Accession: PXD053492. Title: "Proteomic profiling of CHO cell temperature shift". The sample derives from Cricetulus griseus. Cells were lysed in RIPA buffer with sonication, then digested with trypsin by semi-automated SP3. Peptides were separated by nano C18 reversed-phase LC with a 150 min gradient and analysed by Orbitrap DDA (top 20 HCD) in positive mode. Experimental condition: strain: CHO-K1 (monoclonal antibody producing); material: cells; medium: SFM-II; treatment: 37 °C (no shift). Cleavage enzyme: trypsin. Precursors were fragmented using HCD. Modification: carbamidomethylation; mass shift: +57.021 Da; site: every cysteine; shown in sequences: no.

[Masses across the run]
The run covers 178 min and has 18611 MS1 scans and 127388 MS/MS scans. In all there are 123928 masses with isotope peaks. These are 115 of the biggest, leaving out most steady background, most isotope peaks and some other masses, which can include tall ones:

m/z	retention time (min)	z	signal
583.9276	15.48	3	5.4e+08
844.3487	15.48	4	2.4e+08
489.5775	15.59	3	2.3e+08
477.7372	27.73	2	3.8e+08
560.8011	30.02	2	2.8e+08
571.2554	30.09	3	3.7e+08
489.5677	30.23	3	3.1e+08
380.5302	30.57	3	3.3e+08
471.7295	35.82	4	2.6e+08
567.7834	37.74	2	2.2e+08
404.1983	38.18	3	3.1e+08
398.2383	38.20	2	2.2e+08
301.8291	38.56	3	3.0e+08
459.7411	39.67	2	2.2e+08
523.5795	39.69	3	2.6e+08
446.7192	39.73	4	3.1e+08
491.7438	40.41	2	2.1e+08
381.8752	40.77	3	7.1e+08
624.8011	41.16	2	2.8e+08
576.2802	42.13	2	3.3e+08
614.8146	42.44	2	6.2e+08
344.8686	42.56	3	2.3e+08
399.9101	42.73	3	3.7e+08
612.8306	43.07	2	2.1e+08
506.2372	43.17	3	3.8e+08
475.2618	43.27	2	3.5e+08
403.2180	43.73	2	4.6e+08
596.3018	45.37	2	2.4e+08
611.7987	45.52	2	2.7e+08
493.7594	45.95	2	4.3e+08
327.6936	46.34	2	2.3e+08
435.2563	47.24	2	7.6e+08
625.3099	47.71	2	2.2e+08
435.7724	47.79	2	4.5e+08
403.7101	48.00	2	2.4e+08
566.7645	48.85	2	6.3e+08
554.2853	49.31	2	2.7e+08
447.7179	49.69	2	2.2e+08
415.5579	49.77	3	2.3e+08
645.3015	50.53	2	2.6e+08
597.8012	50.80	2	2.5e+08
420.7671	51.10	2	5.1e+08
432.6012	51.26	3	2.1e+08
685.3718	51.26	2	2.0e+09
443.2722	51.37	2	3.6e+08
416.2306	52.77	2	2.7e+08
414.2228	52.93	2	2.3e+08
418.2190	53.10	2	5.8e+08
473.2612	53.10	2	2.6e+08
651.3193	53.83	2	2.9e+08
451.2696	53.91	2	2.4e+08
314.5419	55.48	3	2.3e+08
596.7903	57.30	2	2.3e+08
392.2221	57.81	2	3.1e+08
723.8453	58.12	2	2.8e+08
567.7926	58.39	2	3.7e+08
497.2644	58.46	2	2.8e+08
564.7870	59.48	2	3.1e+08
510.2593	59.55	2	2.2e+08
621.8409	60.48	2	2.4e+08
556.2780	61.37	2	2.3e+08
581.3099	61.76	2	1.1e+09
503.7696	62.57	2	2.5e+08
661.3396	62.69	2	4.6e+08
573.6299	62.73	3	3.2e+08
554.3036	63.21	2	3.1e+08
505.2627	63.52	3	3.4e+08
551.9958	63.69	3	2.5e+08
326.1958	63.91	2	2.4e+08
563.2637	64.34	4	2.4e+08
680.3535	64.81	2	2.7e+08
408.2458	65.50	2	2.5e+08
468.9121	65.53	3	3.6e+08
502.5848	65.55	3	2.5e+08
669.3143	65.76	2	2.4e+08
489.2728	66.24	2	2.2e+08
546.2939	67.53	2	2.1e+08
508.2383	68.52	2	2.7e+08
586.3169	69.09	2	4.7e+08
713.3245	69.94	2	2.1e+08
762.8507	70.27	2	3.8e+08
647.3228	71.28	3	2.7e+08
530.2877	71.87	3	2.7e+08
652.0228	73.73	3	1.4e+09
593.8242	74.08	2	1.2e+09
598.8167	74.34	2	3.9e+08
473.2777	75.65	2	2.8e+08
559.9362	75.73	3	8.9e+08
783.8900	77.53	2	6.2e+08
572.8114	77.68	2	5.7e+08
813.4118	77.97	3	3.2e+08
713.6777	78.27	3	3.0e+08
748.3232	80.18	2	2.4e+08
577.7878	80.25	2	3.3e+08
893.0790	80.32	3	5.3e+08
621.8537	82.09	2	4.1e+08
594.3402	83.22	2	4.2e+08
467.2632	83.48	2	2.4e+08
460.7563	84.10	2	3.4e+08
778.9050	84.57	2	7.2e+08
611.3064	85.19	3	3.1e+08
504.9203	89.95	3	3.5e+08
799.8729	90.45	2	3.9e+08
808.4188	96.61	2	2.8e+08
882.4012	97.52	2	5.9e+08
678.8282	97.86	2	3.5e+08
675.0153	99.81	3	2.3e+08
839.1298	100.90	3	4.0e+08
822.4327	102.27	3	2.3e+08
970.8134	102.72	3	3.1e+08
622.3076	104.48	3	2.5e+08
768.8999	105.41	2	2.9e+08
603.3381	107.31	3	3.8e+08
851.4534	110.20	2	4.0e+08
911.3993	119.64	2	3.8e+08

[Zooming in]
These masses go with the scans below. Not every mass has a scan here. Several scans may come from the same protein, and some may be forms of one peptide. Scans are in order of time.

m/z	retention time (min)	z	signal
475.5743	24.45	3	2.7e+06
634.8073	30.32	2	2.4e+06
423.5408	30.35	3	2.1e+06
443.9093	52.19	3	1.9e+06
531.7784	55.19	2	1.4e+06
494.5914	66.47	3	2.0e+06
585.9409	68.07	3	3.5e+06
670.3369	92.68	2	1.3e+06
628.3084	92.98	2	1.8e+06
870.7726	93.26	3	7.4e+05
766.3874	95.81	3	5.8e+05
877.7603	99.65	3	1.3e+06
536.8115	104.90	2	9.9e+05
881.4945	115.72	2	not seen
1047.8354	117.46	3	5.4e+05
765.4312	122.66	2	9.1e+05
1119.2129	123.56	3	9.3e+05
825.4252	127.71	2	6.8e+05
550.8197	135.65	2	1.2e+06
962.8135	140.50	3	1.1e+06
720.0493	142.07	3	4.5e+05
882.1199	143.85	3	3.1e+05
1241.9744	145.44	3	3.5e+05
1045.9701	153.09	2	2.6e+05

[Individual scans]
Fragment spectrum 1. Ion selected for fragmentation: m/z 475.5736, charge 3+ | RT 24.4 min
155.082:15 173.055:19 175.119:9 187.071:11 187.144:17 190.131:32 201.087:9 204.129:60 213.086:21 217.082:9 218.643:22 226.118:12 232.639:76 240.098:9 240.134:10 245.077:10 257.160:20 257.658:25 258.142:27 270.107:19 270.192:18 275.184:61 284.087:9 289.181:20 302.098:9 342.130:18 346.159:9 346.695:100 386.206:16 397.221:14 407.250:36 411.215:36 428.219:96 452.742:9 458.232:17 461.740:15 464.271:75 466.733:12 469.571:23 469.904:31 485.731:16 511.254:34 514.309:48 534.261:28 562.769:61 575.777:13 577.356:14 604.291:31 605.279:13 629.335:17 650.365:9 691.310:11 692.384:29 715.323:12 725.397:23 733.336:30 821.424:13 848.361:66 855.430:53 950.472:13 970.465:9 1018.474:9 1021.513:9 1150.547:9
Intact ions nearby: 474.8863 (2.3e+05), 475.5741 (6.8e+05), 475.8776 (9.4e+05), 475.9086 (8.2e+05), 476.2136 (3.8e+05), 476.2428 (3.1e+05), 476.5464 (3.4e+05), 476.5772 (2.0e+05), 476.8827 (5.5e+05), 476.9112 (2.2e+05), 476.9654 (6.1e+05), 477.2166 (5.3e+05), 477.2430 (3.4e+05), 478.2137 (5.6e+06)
Top hit: RLHGLDEEAEQK (confidence 99%)
Protein: DNA replication licensing factor MCM4 (Mcm4, G3I2I1)
Assignments: 604.291 (y5), 733.336 (y6), 848.361 (y7), 1018.474 (y9), 270.192 (b2), 407.250 (b3), 204.129 (b3 2+), 464.271 (b4), 232.639 (b4 2+), 577.356 (b5), 289.181 (b5 2+), 692.384 (b6), 346.695 (b6 2+), 821.424 (b7), 411.215 (b7 2+), 950.472 (b8), 1021.513 (b9), 511.254 (b9 2+), 1150.547 (b10), 575.777 (b10 2+), 257.160 (y2-H2O), 258.142 (y2-NH3), 386.206 (y3-H2O), 715.323 (y6-H2O), 466.733 (b8-H2O 2+), 469.571 (p-H2O 3+), 469.904 (p-NH3 3+), 201.087 (internal EA), 217.082 (internal DE-CO), 245.077 (internal DE)
Likely co-fragmented peptide: DGEGPDPEDPNRK, charge 3, m/z 475.88; its peaks: 173.055 (b2), 302.098 (b3), 514.309 (y4), 629.335 (y5), 855.430 (y7)

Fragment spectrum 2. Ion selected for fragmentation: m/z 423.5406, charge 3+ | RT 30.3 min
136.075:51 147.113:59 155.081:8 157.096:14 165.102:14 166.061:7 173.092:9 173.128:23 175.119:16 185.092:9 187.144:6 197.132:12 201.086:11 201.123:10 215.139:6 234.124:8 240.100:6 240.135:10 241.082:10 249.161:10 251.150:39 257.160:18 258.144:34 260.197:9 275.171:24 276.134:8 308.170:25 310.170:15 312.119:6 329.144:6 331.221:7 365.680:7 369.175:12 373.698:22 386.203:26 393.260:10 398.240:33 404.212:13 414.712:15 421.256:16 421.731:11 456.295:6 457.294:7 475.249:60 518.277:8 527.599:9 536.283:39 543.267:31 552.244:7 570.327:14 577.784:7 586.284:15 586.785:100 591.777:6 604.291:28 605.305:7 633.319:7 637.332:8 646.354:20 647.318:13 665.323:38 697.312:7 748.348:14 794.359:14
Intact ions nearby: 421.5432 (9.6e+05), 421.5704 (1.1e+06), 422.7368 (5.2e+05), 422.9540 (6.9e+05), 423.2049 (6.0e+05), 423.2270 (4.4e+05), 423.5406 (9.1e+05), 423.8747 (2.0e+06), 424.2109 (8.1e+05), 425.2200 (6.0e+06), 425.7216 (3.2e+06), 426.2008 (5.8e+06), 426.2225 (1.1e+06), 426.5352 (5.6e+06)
Compared with scan 1, the neutral mass is about 156.10 Da lighter. Recurring here: scan 1's y5. Shifted by that mass: scan 1's b3 to 251.150 (b2 here), b4 to 308.170 (b3 here), b5 to 421.256 (b4 here), b6 to 536.283 (b5 here), b7 to 665.323 (b6 here).
Top hit: LHGLDEEAEQK (confidence 99%)
Protein: DNA replication licensing factor MCM4 (Mcm4, G3I2I1)
Assignments: 147.113 (y1), 275.171 (y2), 404.212 (y3), 475.249 (y4), 604.291 (y5), 251.150 (b2), 308.170 (b3), 421.256 (b4), 536.283 (b5), 665.323 (b6), 794.359 (b7), 257.160 (y2-H2O), 258.144 (y2-NH3), 386.203 (y3-H2O), 586.284 (y5-H2O), 647.318 (b6-H2O), 393.260 (a4), 637.332 (a6), 173.092 (internal EA-CO), 201.086 (internal EA), 329.144 (internal AEQ)

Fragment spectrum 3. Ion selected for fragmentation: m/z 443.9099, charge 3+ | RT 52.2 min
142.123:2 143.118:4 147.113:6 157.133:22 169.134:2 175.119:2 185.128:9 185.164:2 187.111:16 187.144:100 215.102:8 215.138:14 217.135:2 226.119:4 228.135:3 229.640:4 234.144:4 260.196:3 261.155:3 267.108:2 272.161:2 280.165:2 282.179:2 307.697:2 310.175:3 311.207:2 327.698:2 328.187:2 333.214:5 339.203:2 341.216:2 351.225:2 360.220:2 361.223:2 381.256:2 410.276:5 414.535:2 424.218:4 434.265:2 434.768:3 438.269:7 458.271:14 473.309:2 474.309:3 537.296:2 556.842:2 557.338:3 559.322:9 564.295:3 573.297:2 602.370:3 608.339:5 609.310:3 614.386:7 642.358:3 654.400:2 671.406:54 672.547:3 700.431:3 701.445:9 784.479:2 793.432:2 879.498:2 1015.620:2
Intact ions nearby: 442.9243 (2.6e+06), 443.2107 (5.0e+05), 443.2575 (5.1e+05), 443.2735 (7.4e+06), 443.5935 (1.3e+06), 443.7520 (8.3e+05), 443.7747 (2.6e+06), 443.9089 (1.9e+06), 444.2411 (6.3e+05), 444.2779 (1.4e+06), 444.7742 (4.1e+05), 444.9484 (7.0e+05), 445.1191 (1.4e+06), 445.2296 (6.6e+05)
Top hit: ALEHSALAINYK (confidence 99%)
Protein: CTP synthase (Ctps2, A0A8C2MNL1)
Assignments: 147.113 (y1), 310.175 (y2), 424.218 (y3), 537.296 (y4), 608.339 (y5), 879.498 (y8), 573.297 (y10 2+), 185.128 (b2), 226.119 (b4 2+), 609.310 (b6), 793.432 (b8), 564.295 (y10-H2O 2+), 157.133 (a2)
Likely co-fragmented peptide: TIGPALVSK, charge 2, m/z 443.27; its peaks: 215.138 (b2), 234.144 (y2), 272.161 (b3), 333.214 (y3), 614.386 (y6), 671.406 (y7)

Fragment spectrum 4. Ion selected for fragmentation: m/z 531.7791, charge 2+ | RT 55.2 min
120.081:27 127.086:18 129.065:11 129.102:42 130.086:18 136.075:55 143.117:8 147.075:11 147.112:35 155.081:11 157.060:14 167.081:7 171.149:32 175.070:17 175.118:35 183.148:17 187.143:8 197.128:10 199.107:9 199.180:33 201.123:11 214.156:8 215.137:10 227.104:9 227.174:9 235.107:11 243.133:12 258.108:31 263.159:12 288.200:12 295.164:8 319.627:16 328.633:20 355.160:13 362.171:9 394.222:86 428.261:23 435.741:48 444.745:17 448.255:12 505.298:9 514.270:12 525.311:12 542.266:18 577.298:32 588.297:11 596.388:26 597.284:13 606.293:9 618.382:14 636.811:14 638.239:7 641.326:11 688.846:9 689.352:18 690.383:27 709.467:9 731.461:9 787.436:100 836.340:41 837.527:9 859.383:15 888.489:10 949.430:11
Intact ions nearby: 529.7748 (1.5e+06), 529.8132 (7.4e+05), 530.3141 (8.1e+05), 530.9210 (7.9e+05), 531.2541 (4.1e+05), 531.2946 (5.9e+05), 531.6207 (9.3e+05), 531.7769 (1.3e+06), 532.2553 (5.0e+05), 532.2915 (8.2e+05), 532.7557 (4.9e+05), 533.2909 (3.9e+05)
Top hit: SSTPIEMAVK (confidence 95%)
Protein: CTP synthase (Ctps2, A0A8C2MNL1)
Assignments: 147.112 (y1), 448.255 (y4), 577.298 (y5), 690.383 (y6), 787.436 (y7), 394.222 (y7 2+), 888.489 (y8), 444.745 (y8 2+), 175.070 (b2), 129.102 (y1-H2O), 130.086 (y1-NH3), 435.741 (y8-H2O 2+), 157.060 (b2-H2O), 258.108 (b3-H2O), 355.160 (b4-H2O), 597.284 (b6-H2O), 147.075 (a2), 542.266 (internal PIEMA), 641.326 (internal PIEMAV)

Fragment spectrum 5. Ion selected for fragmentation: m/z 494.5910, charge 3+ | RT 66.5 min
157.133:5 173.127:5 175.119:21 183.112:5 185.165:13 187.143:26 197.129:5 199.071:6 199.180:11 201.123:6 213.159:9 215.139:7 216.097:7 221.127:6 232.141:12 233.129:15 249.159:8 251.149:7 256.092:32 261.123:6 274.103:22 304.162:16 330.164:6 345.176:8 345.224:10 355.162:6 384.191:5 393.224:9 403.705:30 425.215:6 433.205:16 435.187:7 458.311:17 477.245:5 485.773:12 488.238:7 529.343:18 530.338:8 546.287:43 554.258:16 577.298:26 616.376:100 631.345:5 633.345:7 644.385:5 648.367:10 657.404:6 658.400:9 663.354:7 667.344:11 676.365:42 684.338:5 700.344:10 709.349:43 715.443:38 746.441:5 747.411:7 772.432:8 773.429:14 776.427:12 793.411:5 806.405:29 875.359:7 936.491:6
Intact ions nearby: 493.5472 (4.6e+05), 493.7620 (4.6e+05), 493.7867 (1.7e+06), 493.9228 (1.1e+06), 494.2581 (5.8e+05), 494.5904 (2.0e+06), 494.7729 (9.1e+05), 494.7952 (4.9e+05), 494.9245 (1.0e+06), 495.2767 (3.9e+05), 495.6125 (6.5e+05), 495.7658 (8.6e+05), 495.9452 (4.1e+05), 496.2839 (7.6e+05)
Top hit: KLYGDVPYIEER (confidence 99%)
Protein: CTP synthase (Ctps2, A0A8C2MNL1)
Assignments: 175.119 (y1), 304.162 (y2), 433.205 (y3), 546.287 (y4), 709.349 (y5), 806.405 (y6), 403.705 (y6 2+), 577.298 (b5), 676.365 (b6), 773.429 (b7), 936.491 (b8), 435.187 (internal YGDV)
Likely co-fragmented peptide: IHAYSQLLESYR, charge 3, m/z 493.92; its peaks: 251.149 (b2), 425.215 (y3), 554.258 (y4), 667.344 (y5), 700.344 (b6)

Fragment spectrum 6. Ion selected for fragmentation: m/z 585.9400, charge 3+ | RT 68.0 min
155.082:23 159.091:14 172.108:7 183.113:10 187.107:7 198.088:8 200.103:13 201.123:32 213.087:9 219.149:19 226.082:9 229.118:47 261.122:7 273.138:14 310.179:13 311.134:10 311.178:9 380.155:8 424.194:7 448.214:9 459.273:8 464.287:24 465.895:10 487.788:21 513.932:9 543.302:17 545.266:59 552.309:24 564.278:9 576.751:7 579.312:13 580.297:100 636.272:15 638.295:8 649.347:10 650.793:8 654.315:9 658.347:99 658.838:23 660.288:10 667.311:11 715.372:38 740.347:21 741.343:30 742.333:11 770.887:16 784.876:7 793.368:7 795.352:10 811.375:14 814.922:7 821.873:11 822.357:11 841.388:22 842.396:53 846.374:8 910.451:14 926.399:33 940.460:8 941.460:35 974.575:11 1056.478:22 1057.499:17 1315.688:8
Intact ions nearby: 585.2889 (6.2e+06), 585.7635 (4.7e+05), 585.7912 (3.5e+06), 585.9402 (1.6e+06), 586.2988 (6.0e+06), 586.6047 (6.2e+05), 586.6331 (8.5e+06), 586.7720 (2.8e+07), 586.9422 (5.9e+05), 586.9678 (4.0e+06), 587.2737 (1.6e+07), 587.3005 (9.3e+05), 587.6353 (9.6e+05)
Top hit: LGGEVHSMVWDPSGER (confidence 90%)
Protein: Aladin (Aaas, G3HV48)
Assignments: 448.214 (y4), 545.266 (y5), 273.138 (y5 2+), 660.288 (y6), 846.374 (y7), 650.793 (y11 2+), 793.368 (y14 2+), 821.873 (y15 2+), 811.375 (b8), 910.451 (b9), 159.091 (W immonium)

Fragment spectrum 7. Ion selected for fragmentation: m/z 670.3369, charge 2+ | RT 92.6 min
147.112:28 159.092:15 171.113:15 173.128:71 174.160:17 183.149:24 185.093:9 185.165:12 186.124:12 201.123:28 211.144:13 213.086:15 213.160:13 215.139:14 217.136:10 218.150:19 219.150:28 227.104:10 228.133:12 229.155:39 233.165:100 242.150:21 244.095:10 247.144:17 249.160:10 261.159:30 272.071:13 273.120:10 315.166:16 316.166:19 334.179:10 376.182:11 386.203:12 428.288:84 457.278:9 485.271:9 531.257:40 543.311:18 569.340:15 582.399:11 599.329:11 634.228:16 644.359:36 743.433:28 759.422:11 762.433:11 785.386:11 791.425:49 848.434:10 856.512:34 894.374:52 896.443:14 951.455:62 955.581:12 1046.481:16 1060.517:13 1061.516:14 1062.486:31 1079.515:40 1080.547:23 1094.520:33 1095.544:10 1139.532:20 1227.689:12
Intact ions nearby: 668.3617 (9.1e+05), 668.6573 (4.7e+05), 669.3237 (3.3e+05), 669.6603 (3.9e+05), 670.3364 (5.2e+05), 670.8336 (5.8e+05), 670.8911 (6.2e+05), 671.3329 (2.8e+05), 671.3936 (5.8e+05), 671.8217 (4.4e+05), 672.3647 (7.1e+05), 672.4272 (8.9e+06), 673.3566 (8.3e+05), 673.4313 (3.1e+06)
Top hit: FLQCFTDPLAK (confidence 99%)
Protein: DNA replication licensing factor MCM4 (Mcm4, G3I2I1)
Assignments: 147.112 (y1), 218.150 (y2), 428.288 (y4), 543.311 (y5), 644.359 (y6), 791.425 (y7), 951.455 (y8), 1079.515 (y9), 261.159 (b2), 201.123 (y2-NH3), 1062.486 (y9-NH3), 531.257 (y9-H2O 2+), 894.374 (b7-H2O), 233.165 (a2), 183.149 (internal PL-CO), 185.093 (internal DP-CO), 211.144 (internal PL), 213.086 (internal DP), 242.150 (internal LQ)
Likely co-fragmented peptide: LGGSAVISLEGKPL, charge 2, m/z 670.89; its peaks: 171.113 (b2), 228.133 (b3), 229.155 (y2), 315.166 (b4), 386.203 (b5), 485.271 (b6), 856.512 (y8), 955.581 (y9), 1227.689 (y13)

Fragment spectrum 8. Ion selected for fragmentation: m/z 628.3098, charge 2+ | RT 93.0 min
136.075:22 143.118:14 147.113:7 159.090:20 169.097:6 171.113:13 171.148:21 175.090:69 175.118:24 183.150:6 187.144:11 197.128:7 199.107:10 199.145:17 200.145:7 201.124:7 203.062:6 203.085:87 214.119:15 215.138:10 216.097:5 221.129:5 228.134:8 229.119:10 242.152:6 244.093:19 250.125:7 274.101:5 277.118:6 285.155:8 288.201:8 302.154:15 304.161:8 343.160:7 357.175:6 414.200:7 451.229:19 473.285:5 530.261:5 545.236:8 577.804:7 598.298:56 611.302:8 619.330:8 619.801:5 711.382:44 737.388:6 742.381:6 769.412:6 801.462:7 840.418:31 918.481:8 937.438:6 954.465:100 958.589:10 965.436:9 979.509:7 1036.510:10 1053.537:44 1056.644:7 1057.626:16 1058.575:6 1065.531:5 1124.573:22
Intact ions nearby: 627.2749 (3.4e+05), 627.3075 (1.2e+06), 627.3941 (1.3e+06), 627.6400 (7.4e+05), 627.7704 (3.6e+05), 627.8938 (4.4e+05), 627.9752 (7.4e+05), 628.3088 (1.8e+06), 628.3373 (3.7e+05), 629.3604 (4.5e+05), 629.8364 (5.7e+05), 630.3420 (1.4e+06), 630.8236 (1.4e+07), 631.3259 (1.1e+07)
Top hit: MAVNEIFFER (confidence 99%)
Protein: DNA replication licensing factor MCM4 (Mcm4, G3I2I1)
Assignments: 175.118 (y1), 304.161 (y2), 451.229 (y3), 598.298 (y4), 711.382 (y5), 840.418 (y6), 954.465 (y7), 1053.537 (y8), 1124.573 (y9), 203.085 (b2), 302.154 (b3), 545.236 (b5), 937.438 (y7-NH3), 1036.510 (y8-NH3), 175.090 (a2), 619.801 (p-NH3 2+), 143.118 (internal AV-CO), 171.113 (internal AV), 214.119 (internal VN), 216.097 (internal NE-CO), 244.093 (internal NE), 277.118 (internal FE), 285.155 (internal AVN), 343.160 (internal VNE), 357.175 (internal NEI), 414.200 (internal AVNE)

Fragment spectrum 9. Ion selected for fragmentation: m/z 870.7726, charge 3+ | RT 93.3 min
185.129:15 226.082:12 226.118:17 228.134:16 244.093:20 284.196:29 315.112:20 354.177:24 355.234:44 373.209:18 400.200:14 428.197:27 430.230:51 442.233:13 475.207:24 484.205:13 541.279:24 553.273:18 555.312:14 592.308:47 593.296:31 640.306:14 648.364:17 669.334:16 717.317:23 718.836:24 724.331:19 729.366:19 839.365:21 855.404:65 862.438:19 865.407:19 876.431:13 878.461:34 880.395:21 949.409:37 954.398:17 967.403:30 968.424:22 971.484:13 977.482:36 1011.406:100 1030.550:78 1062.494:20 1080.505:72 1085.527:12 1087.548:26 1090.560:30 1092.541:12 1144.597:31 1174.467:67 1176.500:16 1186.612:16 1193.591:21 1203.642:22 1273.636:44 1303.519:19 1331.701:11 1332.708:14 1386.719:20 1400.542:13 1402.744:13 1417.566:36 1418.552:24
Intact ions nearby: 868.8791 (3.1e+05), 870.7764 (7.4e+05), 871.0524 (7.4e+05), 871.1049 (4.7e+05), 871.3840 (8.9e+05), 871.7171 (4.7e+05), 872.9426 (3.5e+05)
Top hit: PCGIIQGEPGAQAQLITFHPSFNK (confidence 99%)
Protein: Aladin (Aaas, G3HV48)
Assignments: 592.308 (y5), 729.366 (y6), 876.431 (y7), 977.482 (y8), 1090.560 (y9), 1203.642 (y10), 1331.701 (y11), 1402.744 (y12), 878.461 (y16 2+), 971.484 (y18 2+), 315.112 (b3), 428.197 (b4), 541.279 (b5), 669.334 (b6), 855.404 (b8), 1080.505 (b11), 1186.612 (y10-NH3), 1062.494 (b11-H2O), 400.200 (a4), 226.118 (internal PGA), 284.196 (internal GII), 354.177 (internal PGAQ), 355.234 (internal IIQ), 553.273 (internal PGAQAQ), 1332.708 (y11 iso1)

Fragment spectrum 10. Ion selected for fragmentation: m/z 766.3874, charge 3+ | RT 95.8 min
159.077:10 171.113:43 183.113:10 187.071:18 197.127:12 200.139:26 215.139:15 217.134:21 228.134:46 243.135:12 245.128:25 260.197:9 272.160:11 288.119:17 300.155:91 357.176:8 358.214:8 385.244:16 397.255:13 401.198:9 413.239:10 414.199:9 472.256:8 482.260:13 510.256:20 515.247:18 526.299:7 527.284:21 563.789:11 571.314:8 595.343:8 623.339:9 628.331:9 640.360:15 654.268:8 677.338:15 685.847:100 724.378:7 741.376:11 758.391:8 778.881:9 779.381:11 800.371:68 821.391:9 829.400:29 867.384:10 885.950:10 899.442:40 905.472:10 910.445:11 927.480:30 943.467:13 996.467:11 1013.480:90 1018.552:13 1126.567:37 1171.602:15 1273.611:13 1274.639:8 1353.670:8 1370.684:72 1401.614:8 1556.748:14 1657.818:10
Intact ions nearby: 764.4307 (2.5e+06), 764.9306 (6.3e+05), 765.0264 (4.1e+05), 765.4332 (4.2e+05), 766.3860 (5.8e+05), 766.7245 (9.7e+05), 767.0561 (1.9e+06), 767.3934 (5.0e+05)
Top hit: LGEINITGEPFLNVNCEHIK (confidence 99%)
Protein: DNA replication licensing factor MCM4 (Mcm4, G3I2I1)
Assignments: 260.197 (y2), 397.255 (y3), 526.299 (y4), 800.371 (y6), 899.442 (y7), 1013.480 (y8), 1126.567 (y9), 563.789 (y9 2+), 1370.684 (y11), 685.847 (y11 2+), 1556.748 (y13), 778.881 (y13 2+), 1657.818 (y14), 829.400 (y14 2+), 885.950 (y15 2+), 171.113 (b2), 300.155 (b3), 413.239 (b4), 527.284 (b5), 640.360 (b6), 927.480 (b9), 1171.602 (b11), 996.467 (y8-NH3), 1353.670 (y11-NH3), 677.338 (y11-NH3 2+), 510.256 (b5-NH3), 623.339 (b6-NH3), 724.378 (b7-NH3), 910.445 (b9-NH3), 272.160 (a3), 385.244 (a4), 159.077 (internal TG), 187.071 (internal GE), 197.127 (internal IT-H2O), 200.139 (internal IN-CO), 215.139 (internal IT), 217.134 (internal PF-CO), 228.134 (internal IN), 243.135 (internal EI), 245.128 (internal PF), 288.119 (internal TGE), 357.176 (internal EIN), 358.214 (internal PFL), 414.199 (internal GEIN), 472.256 (internal PFLN), 779.381 (y13 2+ iso1)

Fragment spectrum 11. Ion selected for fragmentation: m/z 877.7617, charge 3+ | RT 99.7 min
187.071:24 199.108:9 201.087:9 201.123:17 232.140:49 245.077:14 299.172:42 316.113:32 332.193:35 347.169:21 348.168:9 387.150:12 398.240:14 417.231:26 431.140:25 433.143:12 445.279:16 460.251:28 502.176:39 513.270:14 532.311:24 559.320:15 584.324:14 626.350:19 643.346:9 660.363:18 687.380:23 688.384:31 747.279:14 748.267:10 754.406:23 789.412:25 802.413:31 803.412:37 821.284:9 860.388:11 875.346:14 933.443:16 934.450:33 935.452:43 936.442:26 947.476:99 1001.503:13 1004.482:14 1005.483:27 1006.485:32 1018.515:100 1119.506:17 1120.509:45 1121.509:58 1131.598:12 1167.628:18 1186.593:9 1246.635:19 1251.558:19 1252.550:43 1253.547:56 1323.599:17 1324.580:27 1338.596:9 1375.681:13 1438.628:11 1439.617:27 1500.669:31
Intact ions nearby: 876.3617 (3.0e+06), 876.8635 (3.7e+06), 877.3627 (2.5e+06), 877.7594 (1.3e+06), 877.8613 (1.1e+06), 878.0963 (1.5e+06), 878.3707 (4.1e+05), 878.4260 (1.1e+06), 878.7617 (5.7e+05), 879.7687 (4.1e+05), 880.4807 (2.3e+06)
Top hit: GLQVDLQSDGTAAEDIAASEQSLGQK (confidence 99%)
Protein: DNA replication licensing factor MCM4 (Mcm4, G3I2I1)
Assignments: 332.193 (y3), 445.279 (y4), 532.311 (y5), 660.363 (y6), 789.412 (y7), 947.476 (y9), 1018.515 (y10), 1131.598 (y11), 1246.635 (y12), 1375.681 (y13), 299.172 (b3), 398.240 (b4), 513.270 (b5), 626.350 (b6), 754.406 (b7), 1500.669 (b15), 643.346 (y6-NH3), 1001.503 (y10-NH3), 387.150 (internal AAED)
Likely co-fragmented peptide: DAEDAMDAMDGAVLDGR, charge 2, m/z 876.36; its peaks: 187.071 (b2), 232.140 (y2), 316.113 (b3), 347.169 (y3), 431.140 (b4), 460.251 (y4), 502.176 (b5), 559.320 (y5), 687.380 (y7), 933.443 (y9), 1004.482 (y10), 1119.506 (y11)

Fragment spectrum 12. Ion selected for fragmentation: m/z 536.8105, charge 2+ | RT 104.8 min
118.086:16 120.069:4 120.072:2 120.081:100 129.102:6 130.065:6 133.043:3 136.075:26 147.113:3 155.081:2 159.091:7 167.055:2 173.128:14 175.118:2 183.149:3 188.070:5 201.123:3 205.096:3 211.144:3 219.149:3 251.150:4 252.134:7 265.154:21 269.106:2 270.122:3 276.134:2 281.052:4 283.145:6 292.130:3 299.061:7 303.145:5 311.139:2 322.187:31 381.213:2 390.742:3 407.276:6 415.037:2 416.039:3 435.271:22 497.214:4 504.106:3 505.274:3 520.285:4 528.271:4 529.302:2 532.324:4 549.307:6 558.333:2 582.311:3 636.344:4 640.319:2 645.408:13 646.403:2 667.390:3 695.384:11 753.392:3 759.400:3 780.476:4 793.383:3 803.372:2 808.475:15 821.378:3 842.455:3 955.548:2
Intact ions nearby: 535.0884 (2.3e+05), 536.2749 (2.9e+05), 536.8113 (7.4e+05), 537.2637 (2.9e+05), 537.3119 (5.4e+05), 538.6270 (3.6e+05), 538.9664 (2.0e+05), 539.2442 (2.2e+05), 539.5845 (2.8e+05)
Top hit: IAHIPLYFV (confidence 98%)
Protein: Aladin (Aaas, G3HV48)
Assignments: 118.086 (y1), 265.154 (y2), 322.187 (b3), 435.271 (b4), 532.324 (b5), 645.408 (b6), 808.475 (b7), 955.548 (b8), 407.276 (a4), 780.476 (a7), 183.149 (internal IP-CO), 211.144 (internal IP), 251.150 (internal HI), 283.145 (internal YF-CO), 311.139 (internal YF), 120.081 (F immonium), 136.075 (Y immonium)

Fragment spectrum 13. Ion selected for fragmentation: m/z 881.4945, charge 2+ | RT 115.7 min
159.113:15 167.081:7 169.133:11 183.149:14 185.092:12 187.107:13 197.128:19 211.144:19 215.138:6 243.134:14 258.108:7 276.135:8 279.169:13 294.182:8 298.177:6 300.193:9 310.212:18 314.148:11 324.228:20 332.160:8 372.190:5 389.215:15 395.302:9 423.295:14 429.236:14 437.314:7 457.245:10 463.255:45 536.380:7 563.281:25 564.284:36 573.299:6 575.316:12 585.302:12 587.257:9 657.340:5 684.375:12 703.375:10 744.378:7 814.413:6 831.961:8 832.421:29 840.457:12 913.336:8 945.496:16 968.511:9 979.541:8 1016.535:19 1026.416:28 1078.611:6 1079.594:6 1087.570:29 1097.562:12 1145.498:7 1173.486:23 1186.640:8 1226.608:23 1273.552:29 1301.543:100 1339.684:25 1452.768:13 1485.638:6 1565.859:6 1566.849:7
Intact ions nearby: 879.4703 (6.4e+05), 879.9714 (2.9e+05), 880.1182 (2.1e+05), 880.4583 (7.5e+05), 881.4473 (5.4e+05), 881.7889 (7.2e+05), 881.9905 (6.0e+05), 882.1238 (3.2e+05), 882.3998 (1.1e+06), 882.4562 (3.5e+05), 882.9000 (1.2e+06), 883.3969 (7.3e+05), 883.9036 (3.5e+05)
Top hit: VPLLLEEQGVVQYFK (confidence 99%)
Protein: CTP synthase (Ctps2, A0A8C2MNL1)
Assignments: 294.182 (y2), 457.245 (y3), 585.302 (y4), 684.375 (y5), 840.457 (y7), 968.511 (y8), 1097.562 (y9), 1226.608 (y10), 1339.684 (y11), 1452.768 (y12), 1565.859 (y13), 831.961 (y14 2+), 197.128 (b2), 310.212 (b3), 423.295 (b4), 536.380 (b5), 979.541 (b9), 1078.611 (b10), 169.133 (a2), 395.302 (a4), 324.228 (internal PLL), 437.314 (internal PLLL), 1566.849 (y13 iso1)

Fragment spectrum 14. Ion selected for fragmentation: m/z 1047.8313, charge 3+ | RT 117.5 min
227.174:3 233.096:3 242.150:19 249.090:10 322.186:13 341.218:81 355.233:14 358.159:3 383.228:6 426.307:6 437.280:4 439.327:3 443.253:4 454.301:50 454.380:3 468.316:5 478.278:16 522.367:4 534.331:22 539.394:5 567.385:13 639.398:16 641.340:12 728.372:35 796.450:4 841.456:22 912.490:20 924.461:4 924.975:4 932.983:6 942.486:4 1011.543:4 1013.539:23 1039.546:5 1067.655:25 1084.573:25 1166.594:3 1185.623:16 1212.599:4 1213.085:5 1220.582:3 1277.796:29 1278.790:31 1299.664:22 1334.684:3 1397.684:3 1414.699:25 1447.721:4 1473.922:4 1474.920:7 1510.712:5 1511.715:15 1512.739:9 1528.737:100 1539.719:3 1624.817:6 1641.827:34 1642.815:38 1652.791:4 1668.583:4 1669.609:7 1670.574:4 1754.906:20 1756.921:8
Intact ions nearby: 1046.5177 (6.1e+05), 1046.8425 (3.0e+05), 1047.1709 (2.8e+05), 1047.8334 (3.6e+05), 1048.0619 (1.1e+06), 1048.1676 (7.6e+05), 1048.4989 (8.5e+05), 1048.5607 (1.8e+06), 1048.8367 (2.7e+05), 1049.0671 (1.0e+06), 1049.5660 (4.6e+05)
Top hit: TM[Oxidation]LEDLGMDDEGDDDPVPLPNVNAAILKK (confidence 40%); TMLEDLGM[Oxidation]DDEGDDDPVPLPNVNAAILKK (confidence 20%)
Localization is not certain.
Protein: S-phase kinase-associated protein 1 (Skp1, G3H2C9), if the peptide is right
Assignments for the first candidate: 1067.655 (y10), 534.331 (y10 2+), 1277.796 (y12), 639.398 (y12 2+), 1473.922 (y14), 249.090 (b2), 1668.583 (b15), 1511.715 (y28-H2O 2+), 1278.790 (y12 iso1)

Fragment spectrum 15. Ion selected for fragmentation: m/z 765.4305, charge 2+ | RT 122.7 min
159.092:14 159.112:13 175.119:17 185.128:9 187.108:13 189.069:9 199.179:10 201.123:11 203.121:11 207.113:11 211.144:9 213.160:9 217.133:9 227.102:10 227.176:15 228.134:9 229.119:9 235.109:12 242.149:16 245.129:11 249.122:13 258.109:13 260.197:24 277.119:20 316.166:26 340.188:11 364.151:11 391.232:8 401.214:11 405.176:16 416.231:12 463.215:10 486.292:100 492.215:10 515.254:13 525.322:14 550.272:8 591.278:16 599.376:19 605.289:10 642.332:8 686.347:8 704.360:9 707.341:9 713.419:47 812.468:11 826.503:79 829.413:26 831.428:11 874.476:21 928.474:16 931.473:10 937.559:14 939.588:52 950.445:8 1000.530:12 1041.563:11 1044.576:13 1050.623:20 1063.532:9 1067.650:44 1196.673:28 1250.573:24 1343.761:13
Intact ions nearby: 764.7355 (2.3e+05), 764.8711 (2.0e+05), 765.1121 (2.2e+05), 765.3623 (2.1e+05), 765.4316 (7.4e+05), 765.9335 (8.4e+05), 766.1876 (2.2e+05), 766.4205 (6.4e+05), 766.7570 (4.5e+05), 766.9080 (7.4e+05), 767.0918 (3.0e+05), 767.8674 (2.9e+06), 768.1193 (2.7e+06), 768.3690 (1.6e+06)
Top hit: VSFEQILNLPELK (confidence 99%)
Protein: Calcium and integrin-binding protein 1 (Cib1, G3IHT6)
Assignments: 260.197 (y2), 486.292 (y4), 599.376 (y5), 713.419 (y6), 826.503 (y7), 939.588 (y8), 1067.650 (y9), 1343.761 (y11), 187.108 (b2), 463.215 (b4), 591.278 (b5), 704.360 (b6), 1044.576 (b9), 1050.623 (y9-NH3), 525.322 (y9-H2O 2+), 316.166 (b3-H2O), 686.347 (b6-H2O), 159.112 (a2), 199.179 (internal IL-CO), 207.113 (internal SF-CO), 211.144 (internal LP), 227.102 (internal PE), 227.176 (internal IL), 228.134 (internal LN), 235.109 (internal SF), 242.149 (internal QI), 249.122 (internal FE-CO), 258.109 (internal EQ), 277.119 (internal FE), 340.188 (internal LPE), 364.151 (internal SFE), 405.176 (internal FEQ)

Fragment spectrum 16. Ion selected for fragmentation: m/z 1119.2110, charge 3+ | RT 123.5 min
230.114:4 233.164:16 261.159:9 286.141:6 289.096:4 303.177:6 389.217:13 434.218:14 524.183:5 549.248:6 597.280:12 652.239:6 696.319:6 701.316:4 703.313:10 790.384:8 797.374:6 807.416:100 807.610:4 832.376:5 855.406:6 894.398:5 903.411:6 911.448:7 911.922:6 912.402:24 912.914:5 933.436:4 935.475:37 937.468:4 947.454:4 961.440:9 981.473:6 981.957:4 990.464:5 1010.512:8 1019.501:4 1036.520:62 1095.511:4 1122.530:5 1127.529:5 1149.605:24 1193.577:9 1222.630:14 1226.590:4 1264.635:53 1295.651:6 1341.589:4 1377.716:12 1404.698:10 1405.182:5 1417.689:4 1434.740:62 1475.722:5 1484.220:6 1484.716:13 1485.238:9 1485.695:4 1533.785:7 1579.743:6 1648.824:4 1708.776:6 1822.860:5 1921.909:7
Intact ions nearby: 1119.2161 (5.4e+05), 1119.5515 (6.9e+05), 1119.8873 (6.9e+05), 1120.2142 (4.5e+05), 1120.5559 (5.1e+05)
Top hit: FLQCFTDPLAKEEENVGIDITQPLYMQR (confidence 99%)
Protein: DNA replication licensing factor MCM4 (Mcm4, G3I2I1)
Assignments: 303.177 (y2), 434.218 (y3), 597.280 (y4), 807.416 (y6), 935.475 (y7), 1036.520 (y8), 1149.605 (y9), 1264.635 (y10), 1377.716 (y11), 1434.740 (y12), 1533.785 (y13), 1222.630 (y21 2+), 1484.220 (y25 2+), 261.159 (b2), 389.217 (b3), 549.248 (b4), 696.319 (b5), 797.374 (b6), 912.402 (b7), 1122.530 (b9), 1193.577 (b10), 1579.743 (b13), 790.384 (b13 2+), 1708.776 (b14), 1822.860 (b15), 911.922 (b15 2+), 1921.909 (b16), 961.440 (b16 2+), 1019.501 (y8-NH3), 1417.689 (y12-NH3), 1475.722 (y25-NH3 2+), 903.411 (b15-NH3 2+), 1095.511 (b19-NH3 2+), 233.164 (a2), 230.114 (internal TQ), 286.141 (internal GID), 289.096 (internal QC), 524.183 (internal CFTD), 1484.716 (y25 2+ iso1)

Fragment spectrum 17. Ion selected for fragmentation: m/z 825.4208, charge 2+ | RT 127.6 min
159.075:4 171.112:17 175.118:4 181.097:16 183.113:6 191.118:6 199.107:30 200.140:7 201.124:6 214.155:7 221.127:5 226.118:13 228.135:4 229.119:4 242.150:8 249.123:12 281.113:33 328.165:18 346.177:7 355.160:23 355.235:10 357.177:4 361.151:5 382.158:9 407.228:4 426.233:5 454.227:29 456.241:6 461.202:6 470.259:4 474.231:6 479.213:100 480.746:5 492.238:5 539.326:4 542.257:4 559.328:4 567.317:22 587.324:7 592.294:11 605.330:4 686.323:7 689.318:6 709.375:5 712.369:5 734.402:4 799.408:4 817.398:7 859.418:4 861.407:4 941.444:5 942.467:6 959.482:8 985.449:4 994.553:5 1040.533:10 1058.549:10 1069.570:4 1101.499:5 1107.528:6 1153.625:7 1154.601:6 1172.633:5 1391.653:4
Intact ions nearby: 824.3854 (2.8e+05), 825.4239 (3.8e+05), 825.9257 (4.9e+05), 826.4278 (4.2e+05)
Top hit: QLISYPQEVIPTFD (confidence 99%)
Protein: DNA replication licensing factor MCM4 (Mcm4, G3I2I1)
Assignments: 281.113 (y2), 382.158 (y3), 479.213 (y4), 592.294 (y5), 242.150 (b2), 355.235 (b3), 605.330 (b5), 959.482 (b8), 1058.549 (b9), 461.202 (y4-H2O), 587.324 (b5-H2O), 1040.533 (b9-H2O), 1153.625 (b10-H2O), 1154.601 (b10-NH3), 214.155 (a2), 171.112 (internal PT-CO), 181.097 (internal PT-H2O), 183.113 (internal IS-H2O), 199.107 (internal PT), 201.124 (internal IS), 221.127 (internal TF-CO), 226.118 (internal PQ), 229.119 (internal EV), 249.123 (internal TF), 328.165 (internal PTF-H2O), 346.177 (internal PTF), 355.160 (internal PQE), 357.177 (internal QEV), 454.227 (internal PQEV), 470.259 (internal QEVI)

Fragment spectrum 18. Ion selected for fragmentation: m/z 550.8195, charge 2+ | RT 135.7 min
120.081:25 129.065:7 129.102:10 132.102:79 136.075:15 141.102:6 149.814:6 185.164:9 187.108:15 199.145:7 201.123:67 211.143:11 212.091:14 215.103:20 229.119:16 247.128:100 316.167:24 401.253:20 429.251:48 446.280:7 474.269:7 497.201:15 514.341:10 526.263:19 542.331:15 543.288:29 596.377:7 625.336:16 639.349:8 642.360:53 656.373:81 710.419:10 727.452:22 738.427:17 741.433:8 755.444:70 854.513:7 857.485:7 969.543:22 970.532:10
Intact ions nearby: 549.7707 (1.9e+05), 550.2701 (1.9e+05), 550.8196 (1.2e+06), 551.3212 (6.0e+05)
Top hit: IPAFLNVVDI (confidence 99%)
Protein: Obg-like ATPase 1 (Ola1, A0A8C2LGT8)
Assignments: 132.102 (y1), 247.128 (y2), 211.143 (b2), 429.251 (b4), 542.331 (b5), 656.373 (b6), 755.444 (b7), 854.513 (b8), 969.543 (b9), 229.119 (y2-H2O), 970.532 (y9-NH3), 639.349 (b6-NH3), 401.253 (a4), 514.341 (a5), 727.452 (a7), 187.108 (internal VD-CO), 199.145 (internal VV), 215.103 (internal VD), 316.167 (internal PAF), 474.269 (internal FLNV), 543.288 (internal PAFLN), 642.360 (internal PAFLNV), 120.081 (F immonium)

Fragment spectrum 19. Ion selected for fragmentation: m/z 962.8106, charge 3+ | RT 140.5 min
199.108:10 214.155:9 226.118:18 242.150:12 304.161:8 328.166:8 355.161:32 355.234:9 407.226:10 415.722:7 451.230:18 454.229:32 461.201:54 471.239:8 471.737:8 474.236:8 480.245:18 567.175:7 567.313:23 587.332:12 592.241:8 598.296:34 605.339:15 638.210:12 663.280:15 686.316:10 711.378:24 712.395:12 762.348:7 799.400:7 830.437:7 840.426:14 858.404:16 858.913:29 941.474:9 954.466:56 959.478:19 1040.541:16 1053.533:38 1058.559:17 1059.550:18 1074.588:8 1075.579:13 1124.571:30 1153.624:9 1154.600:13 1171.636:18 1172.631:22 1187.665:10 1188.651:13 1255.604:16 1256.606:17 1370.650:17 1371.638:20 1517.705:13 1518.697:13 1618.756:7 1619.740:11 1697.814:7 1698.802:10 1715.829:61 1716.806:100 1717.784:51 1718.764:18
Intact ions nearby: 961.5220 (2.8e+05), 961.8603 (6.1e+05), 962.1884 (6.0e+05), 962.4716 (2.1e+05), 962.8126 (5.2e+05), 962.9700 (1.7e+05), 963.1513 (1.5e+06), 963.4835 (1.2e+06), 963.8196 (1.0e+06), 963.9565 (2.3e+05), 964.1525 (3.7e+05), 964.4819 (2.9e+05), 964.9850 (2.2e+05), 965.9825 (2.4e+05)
Compared with scan 17, the neutral mass is about 1236.58 Da heavier. The peaks in common include that scan's b2, b3, b8 and b9. Shifted by that mass: that scan's y2 to 1517.705 (y12 here), y3 to 1618.756 (y13 here), y4 to 1715.829 (y14 here).
Top hit: QLISYPQEVIPTFDMAVNEIFFER (confidence 99%)
Protein: DNA replication licensing factor MCM4 (Mcm4, G3I2I1)
Assignments: 304.161 (y2), 451.230 (y3), 226.118 (y3 2+), 598.296 (y4), 711.378 (y5), 840.426 (y6), 954.466 (y7), 1053.533 (y8), 1124.571 (y9), 1255.604 (y10), 1370.650 (y11), 1517.705 (y12), 1618.756 (y13), 1715.829 (y14), 858.404 (y14 2+), 242.150 (b2), 355.234 (b3), 830.437 (b7), 959.478 (b8), 1058.559 (b9), 1171.636 (b10), 1697.814 (y14-H2O), 1698.802 (y14-NH3), 941.474 (b8-H2O), 1040.541 (b9-H2O), 1153.624 (b10-H2O), 1154.600 (b10-NH3), 214.155 (a2), 199.108 (internal PT), 355.161 (internal PQE), 454.229 (internal PQEV), 461.201 (internal PTFD), 567.313 (internal PQEVI), 592.241 (internal PTFDM), 663.280 (internal PTFDMA), 858.913 (y14 2+ iso1), 1172.631 (b10 iso1), 1256.606 (y10 iso1), 1518.697 (y12 iso1)

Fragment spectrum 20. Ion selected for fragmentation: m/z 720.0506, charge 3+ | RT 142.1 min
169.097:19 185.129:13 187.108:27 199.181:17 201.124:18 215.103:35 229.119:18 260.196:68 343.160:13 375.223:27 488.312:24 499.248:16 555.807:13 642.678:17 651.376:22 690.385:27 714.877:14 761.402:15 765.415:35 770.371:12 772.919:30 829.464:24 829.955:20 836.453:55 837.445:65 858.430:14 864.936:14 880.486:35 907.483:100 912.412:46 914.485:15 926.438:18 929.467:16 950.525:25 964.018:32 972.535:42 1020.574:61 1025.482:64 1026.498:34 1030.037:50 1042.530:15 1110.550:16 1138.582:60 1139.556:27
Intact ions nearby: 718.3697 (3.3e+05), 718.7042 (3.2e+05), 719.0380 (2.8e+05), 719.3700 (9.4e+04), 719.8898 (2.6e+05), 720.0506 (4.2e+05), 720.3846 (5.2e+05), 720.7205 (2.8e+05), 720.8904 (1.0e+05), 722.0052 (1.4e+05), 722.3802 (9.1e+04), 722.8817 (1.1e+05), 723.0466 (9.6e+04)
Top hit: VDQGTLFELILAANYLDIK plus a sodium ion in place of a proton (+21.982 Da), site not determined (confidence 90%)
Protein: S-phase kinase-associated protein 1 (Skp1, G3H2C9)
Assignments: 260.196 (y2), 375.223 (y3), 488.312 (y4), 651.376 (y5), 765.415 (y6), 836.453 (y7), 907.483 (y8), 1020.574 (y9), 772.919 (y13 2+), 829.464 (y14 2+), 972.535 (y17 2+), 1030.037 (y18 2+), 215.103 (b2), 343.160 (b3), 912.412 (b8), 1025.482 (b9), 1138.582 (b10), 690.385 (y12-H2O 2+), 964.018 (y17-NH3 2+), 187.108 (a2), 185.129 (internal LA), 201.124 (internal LD-CO), 229.119 (internal LD)

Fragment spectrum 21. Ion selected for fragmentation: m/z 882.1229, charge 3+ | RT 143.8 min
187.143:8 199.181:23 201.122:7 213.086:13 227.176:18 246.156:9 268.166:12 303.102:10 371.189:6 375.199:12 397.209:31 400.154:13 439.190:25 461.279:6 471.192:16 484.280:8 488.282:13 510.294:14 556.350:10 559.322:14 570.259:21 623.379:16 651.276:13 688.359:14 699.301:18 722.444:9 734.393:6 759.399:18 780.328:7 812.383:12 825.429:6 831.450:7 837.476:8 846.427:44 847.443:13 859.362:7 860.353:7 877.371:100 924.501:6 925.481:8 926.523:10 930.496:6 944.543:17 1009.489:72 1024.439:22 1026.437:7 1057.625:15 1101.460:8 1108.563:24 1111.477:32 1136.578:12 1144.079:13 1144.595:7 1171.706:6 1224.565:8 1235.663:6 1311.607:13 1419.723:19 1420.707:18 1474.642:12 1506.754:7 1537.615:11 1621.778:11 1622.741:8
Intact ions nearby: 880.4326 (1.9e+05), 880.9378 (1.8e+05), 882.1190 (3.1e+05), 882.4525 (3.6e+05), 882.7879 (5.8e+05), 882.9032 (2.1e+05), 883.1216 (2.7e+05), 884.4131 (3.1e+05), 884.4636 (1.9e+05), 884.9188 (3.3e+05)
Top hit: LLFTVLGEALIYSLSFPEGCGTEK (confidence 90%)
Protein: Aladin (Aaas, G3HV48)
Assignments: 651.276 (y6), 780.328 (y7), 877.371 (y8), 439.190 (y8 2+), 1024.439 (y9), 1111.477 (y10), 1224.565 (y11), 1311.607 (y12), 1474.642 (y13), 227.176 (b2), 944.543 (b9), 1057.625 (b10), 859.362 (y8-H2O), 860.353 (y8-NH3), 556.350 (b5-H2O), 926.523 (b9-H2O), 199.181 (a2), 461.279 (internal LFTV)

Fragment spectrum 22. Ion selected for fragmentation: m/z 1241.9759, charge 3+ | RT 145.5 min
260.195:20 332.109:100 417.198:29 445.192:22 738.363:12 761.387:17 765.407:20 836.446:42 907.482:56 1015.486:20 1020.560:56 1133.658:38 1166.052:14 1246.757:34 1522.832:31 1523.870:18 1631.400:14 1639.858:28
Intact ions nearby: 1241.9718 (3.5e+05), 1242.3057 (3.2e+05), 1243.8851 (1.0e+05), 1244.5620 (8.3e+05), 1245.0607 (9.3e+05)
Top hit: TDDIPVWDQEFLKVDQGTLFELILAANYLDIK via the M+1 peak (confidence 90%)
Protein: S-phase kinase-associated protein 1 (Skp1, G3H2C9)
Assignments: 260.195 (y2), 765.407 (y6), 836.446 (y7), 907.482 (y8), 1020.560 (y9), 1133.658 (y10), 1246.757 (y11), 1522.832 (y13), 1639.858 (y28 2+), 332.109 (b3), 445.192 (b4), 1166.052 (b20-NH3 2+), 417.198 (a4)

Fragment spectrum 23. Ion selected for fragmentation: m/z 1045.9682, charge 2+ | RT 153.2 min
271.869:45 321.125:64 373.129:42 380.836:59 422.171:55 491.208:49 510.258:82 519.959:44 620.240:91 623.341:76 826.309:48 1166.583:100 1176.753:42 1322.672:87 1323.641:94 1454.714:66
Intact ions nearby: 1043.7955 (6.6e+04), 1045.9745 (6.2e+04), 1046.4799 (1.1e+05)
Top hit: [Acetyl]-MFTSEMGVVEEWLSEFK (confidence 90%)
Protein: Hyccin (I79_015114, G3HVX0)
Assignments: 510.258 (y4), 623.341 (y5), 1166.583 (y9), 1322.672 (y11), 321.125 (b2), 422.171 (b3), 826.309 (b7), 620.240 (b5-H2O)

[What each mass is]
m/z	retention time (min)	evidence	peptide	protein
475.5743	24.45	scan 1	RLHGLDEEAEQK	Mcm4
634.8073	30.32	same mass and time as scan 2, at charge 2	LHGLDEEAEQK	Mcm4
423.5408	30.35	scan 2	LHGLDEEAEQK	Mcm4
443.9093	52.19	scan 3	ALEHSALAINYK	Ctps2
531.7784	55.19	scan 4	SSTPIEMAVK	Ctps2
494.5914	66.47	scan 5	KLYGDVPYIEER	Ctps2
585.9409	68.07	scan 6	LGGEVHSMVWDPSGER	Aaas
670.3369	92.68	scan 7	FLQCFTDPLAK	Mcm4
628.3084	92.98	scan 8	MAVNEIFFER	Mcm4
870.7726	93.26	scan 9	PCGIIQGEPGAQAQLITFHPSFNK	Aaas
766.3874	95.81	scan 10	LGEINITGEPFLNVNCEHIK	Mcm4
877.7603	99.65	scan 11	GLQVDLQSDGTAAEDIAASEQSLGQK	Mcm4
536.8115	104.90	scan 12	IAHIPLYFV	Aaas
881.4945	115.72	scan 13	VPLLLEEQGVVQYFK	Ctps2
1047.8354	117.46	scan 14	TM[Oxidation]LEDLGMDDEGDDDPVPLPNVNAAILKK (only a guess)	Skp1, if the peptide is right
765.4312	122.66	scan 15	VSFEQILNLPELK	Cib1
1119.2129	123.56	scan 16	FLQCFTDPLAKEEENVGIDITQPLYMQR	Mcm4
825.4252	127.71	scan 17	QLISYPQEVIPTFD	Mcm4
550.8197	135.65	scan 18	IPAFLNVVDI	Ola1
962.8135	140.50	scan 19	QLISYPQEVIPTFDMAVNEIFFER	Mcm4
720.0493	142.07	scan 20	VDQGTLFELILAANYLDIK, carrying a sodium ion in place of a proton (+21.982 Da) at an undetermined site	Skp1
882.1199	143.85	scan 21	LLFTVLGEALIYSLSFPEGCGTEK	Aaas
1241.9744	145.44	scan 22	TDDIPVWDQEFLKVDQGTLFELILAANYLDIK via the M+1 peak	Skp1
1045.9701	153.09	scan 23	[Acetyl]-MFTSEMGVVEEWLSEFK	Hyccin (G3HVX0)

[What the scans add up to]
- Scans 1, 2, 7, 8, 10, 11, 16, 17 and 19: 9 peptides of DNA replication licensing factor MCM4 (Mcm4, G3I2I1). These scans cover residues 123-148, 168-215, 224-247 and 427-438 of its 862 residues.
- Scans 3, 4, 5 and 13: 4 peptides of CTP synthase (Ctps2, A0A8C2MNL1). These scans cover residues 218-227, 253-267, 320-331 and 466-477 of its 586 residues.
- Scans 6, 9, 12 and 21: 4 peptides of Aladin (Aaas, G3HV48). These scans cover residues 343-366, 395-410, 443-466 and 479-487 of its 546 residues.
- Scans 20 and 22: 2 peptides of S-phase kinase-associated protein 1 (Skp1, G3H2C9). These scans cover residues 82-113 of its 163 residues. Scan 14 may belong here too.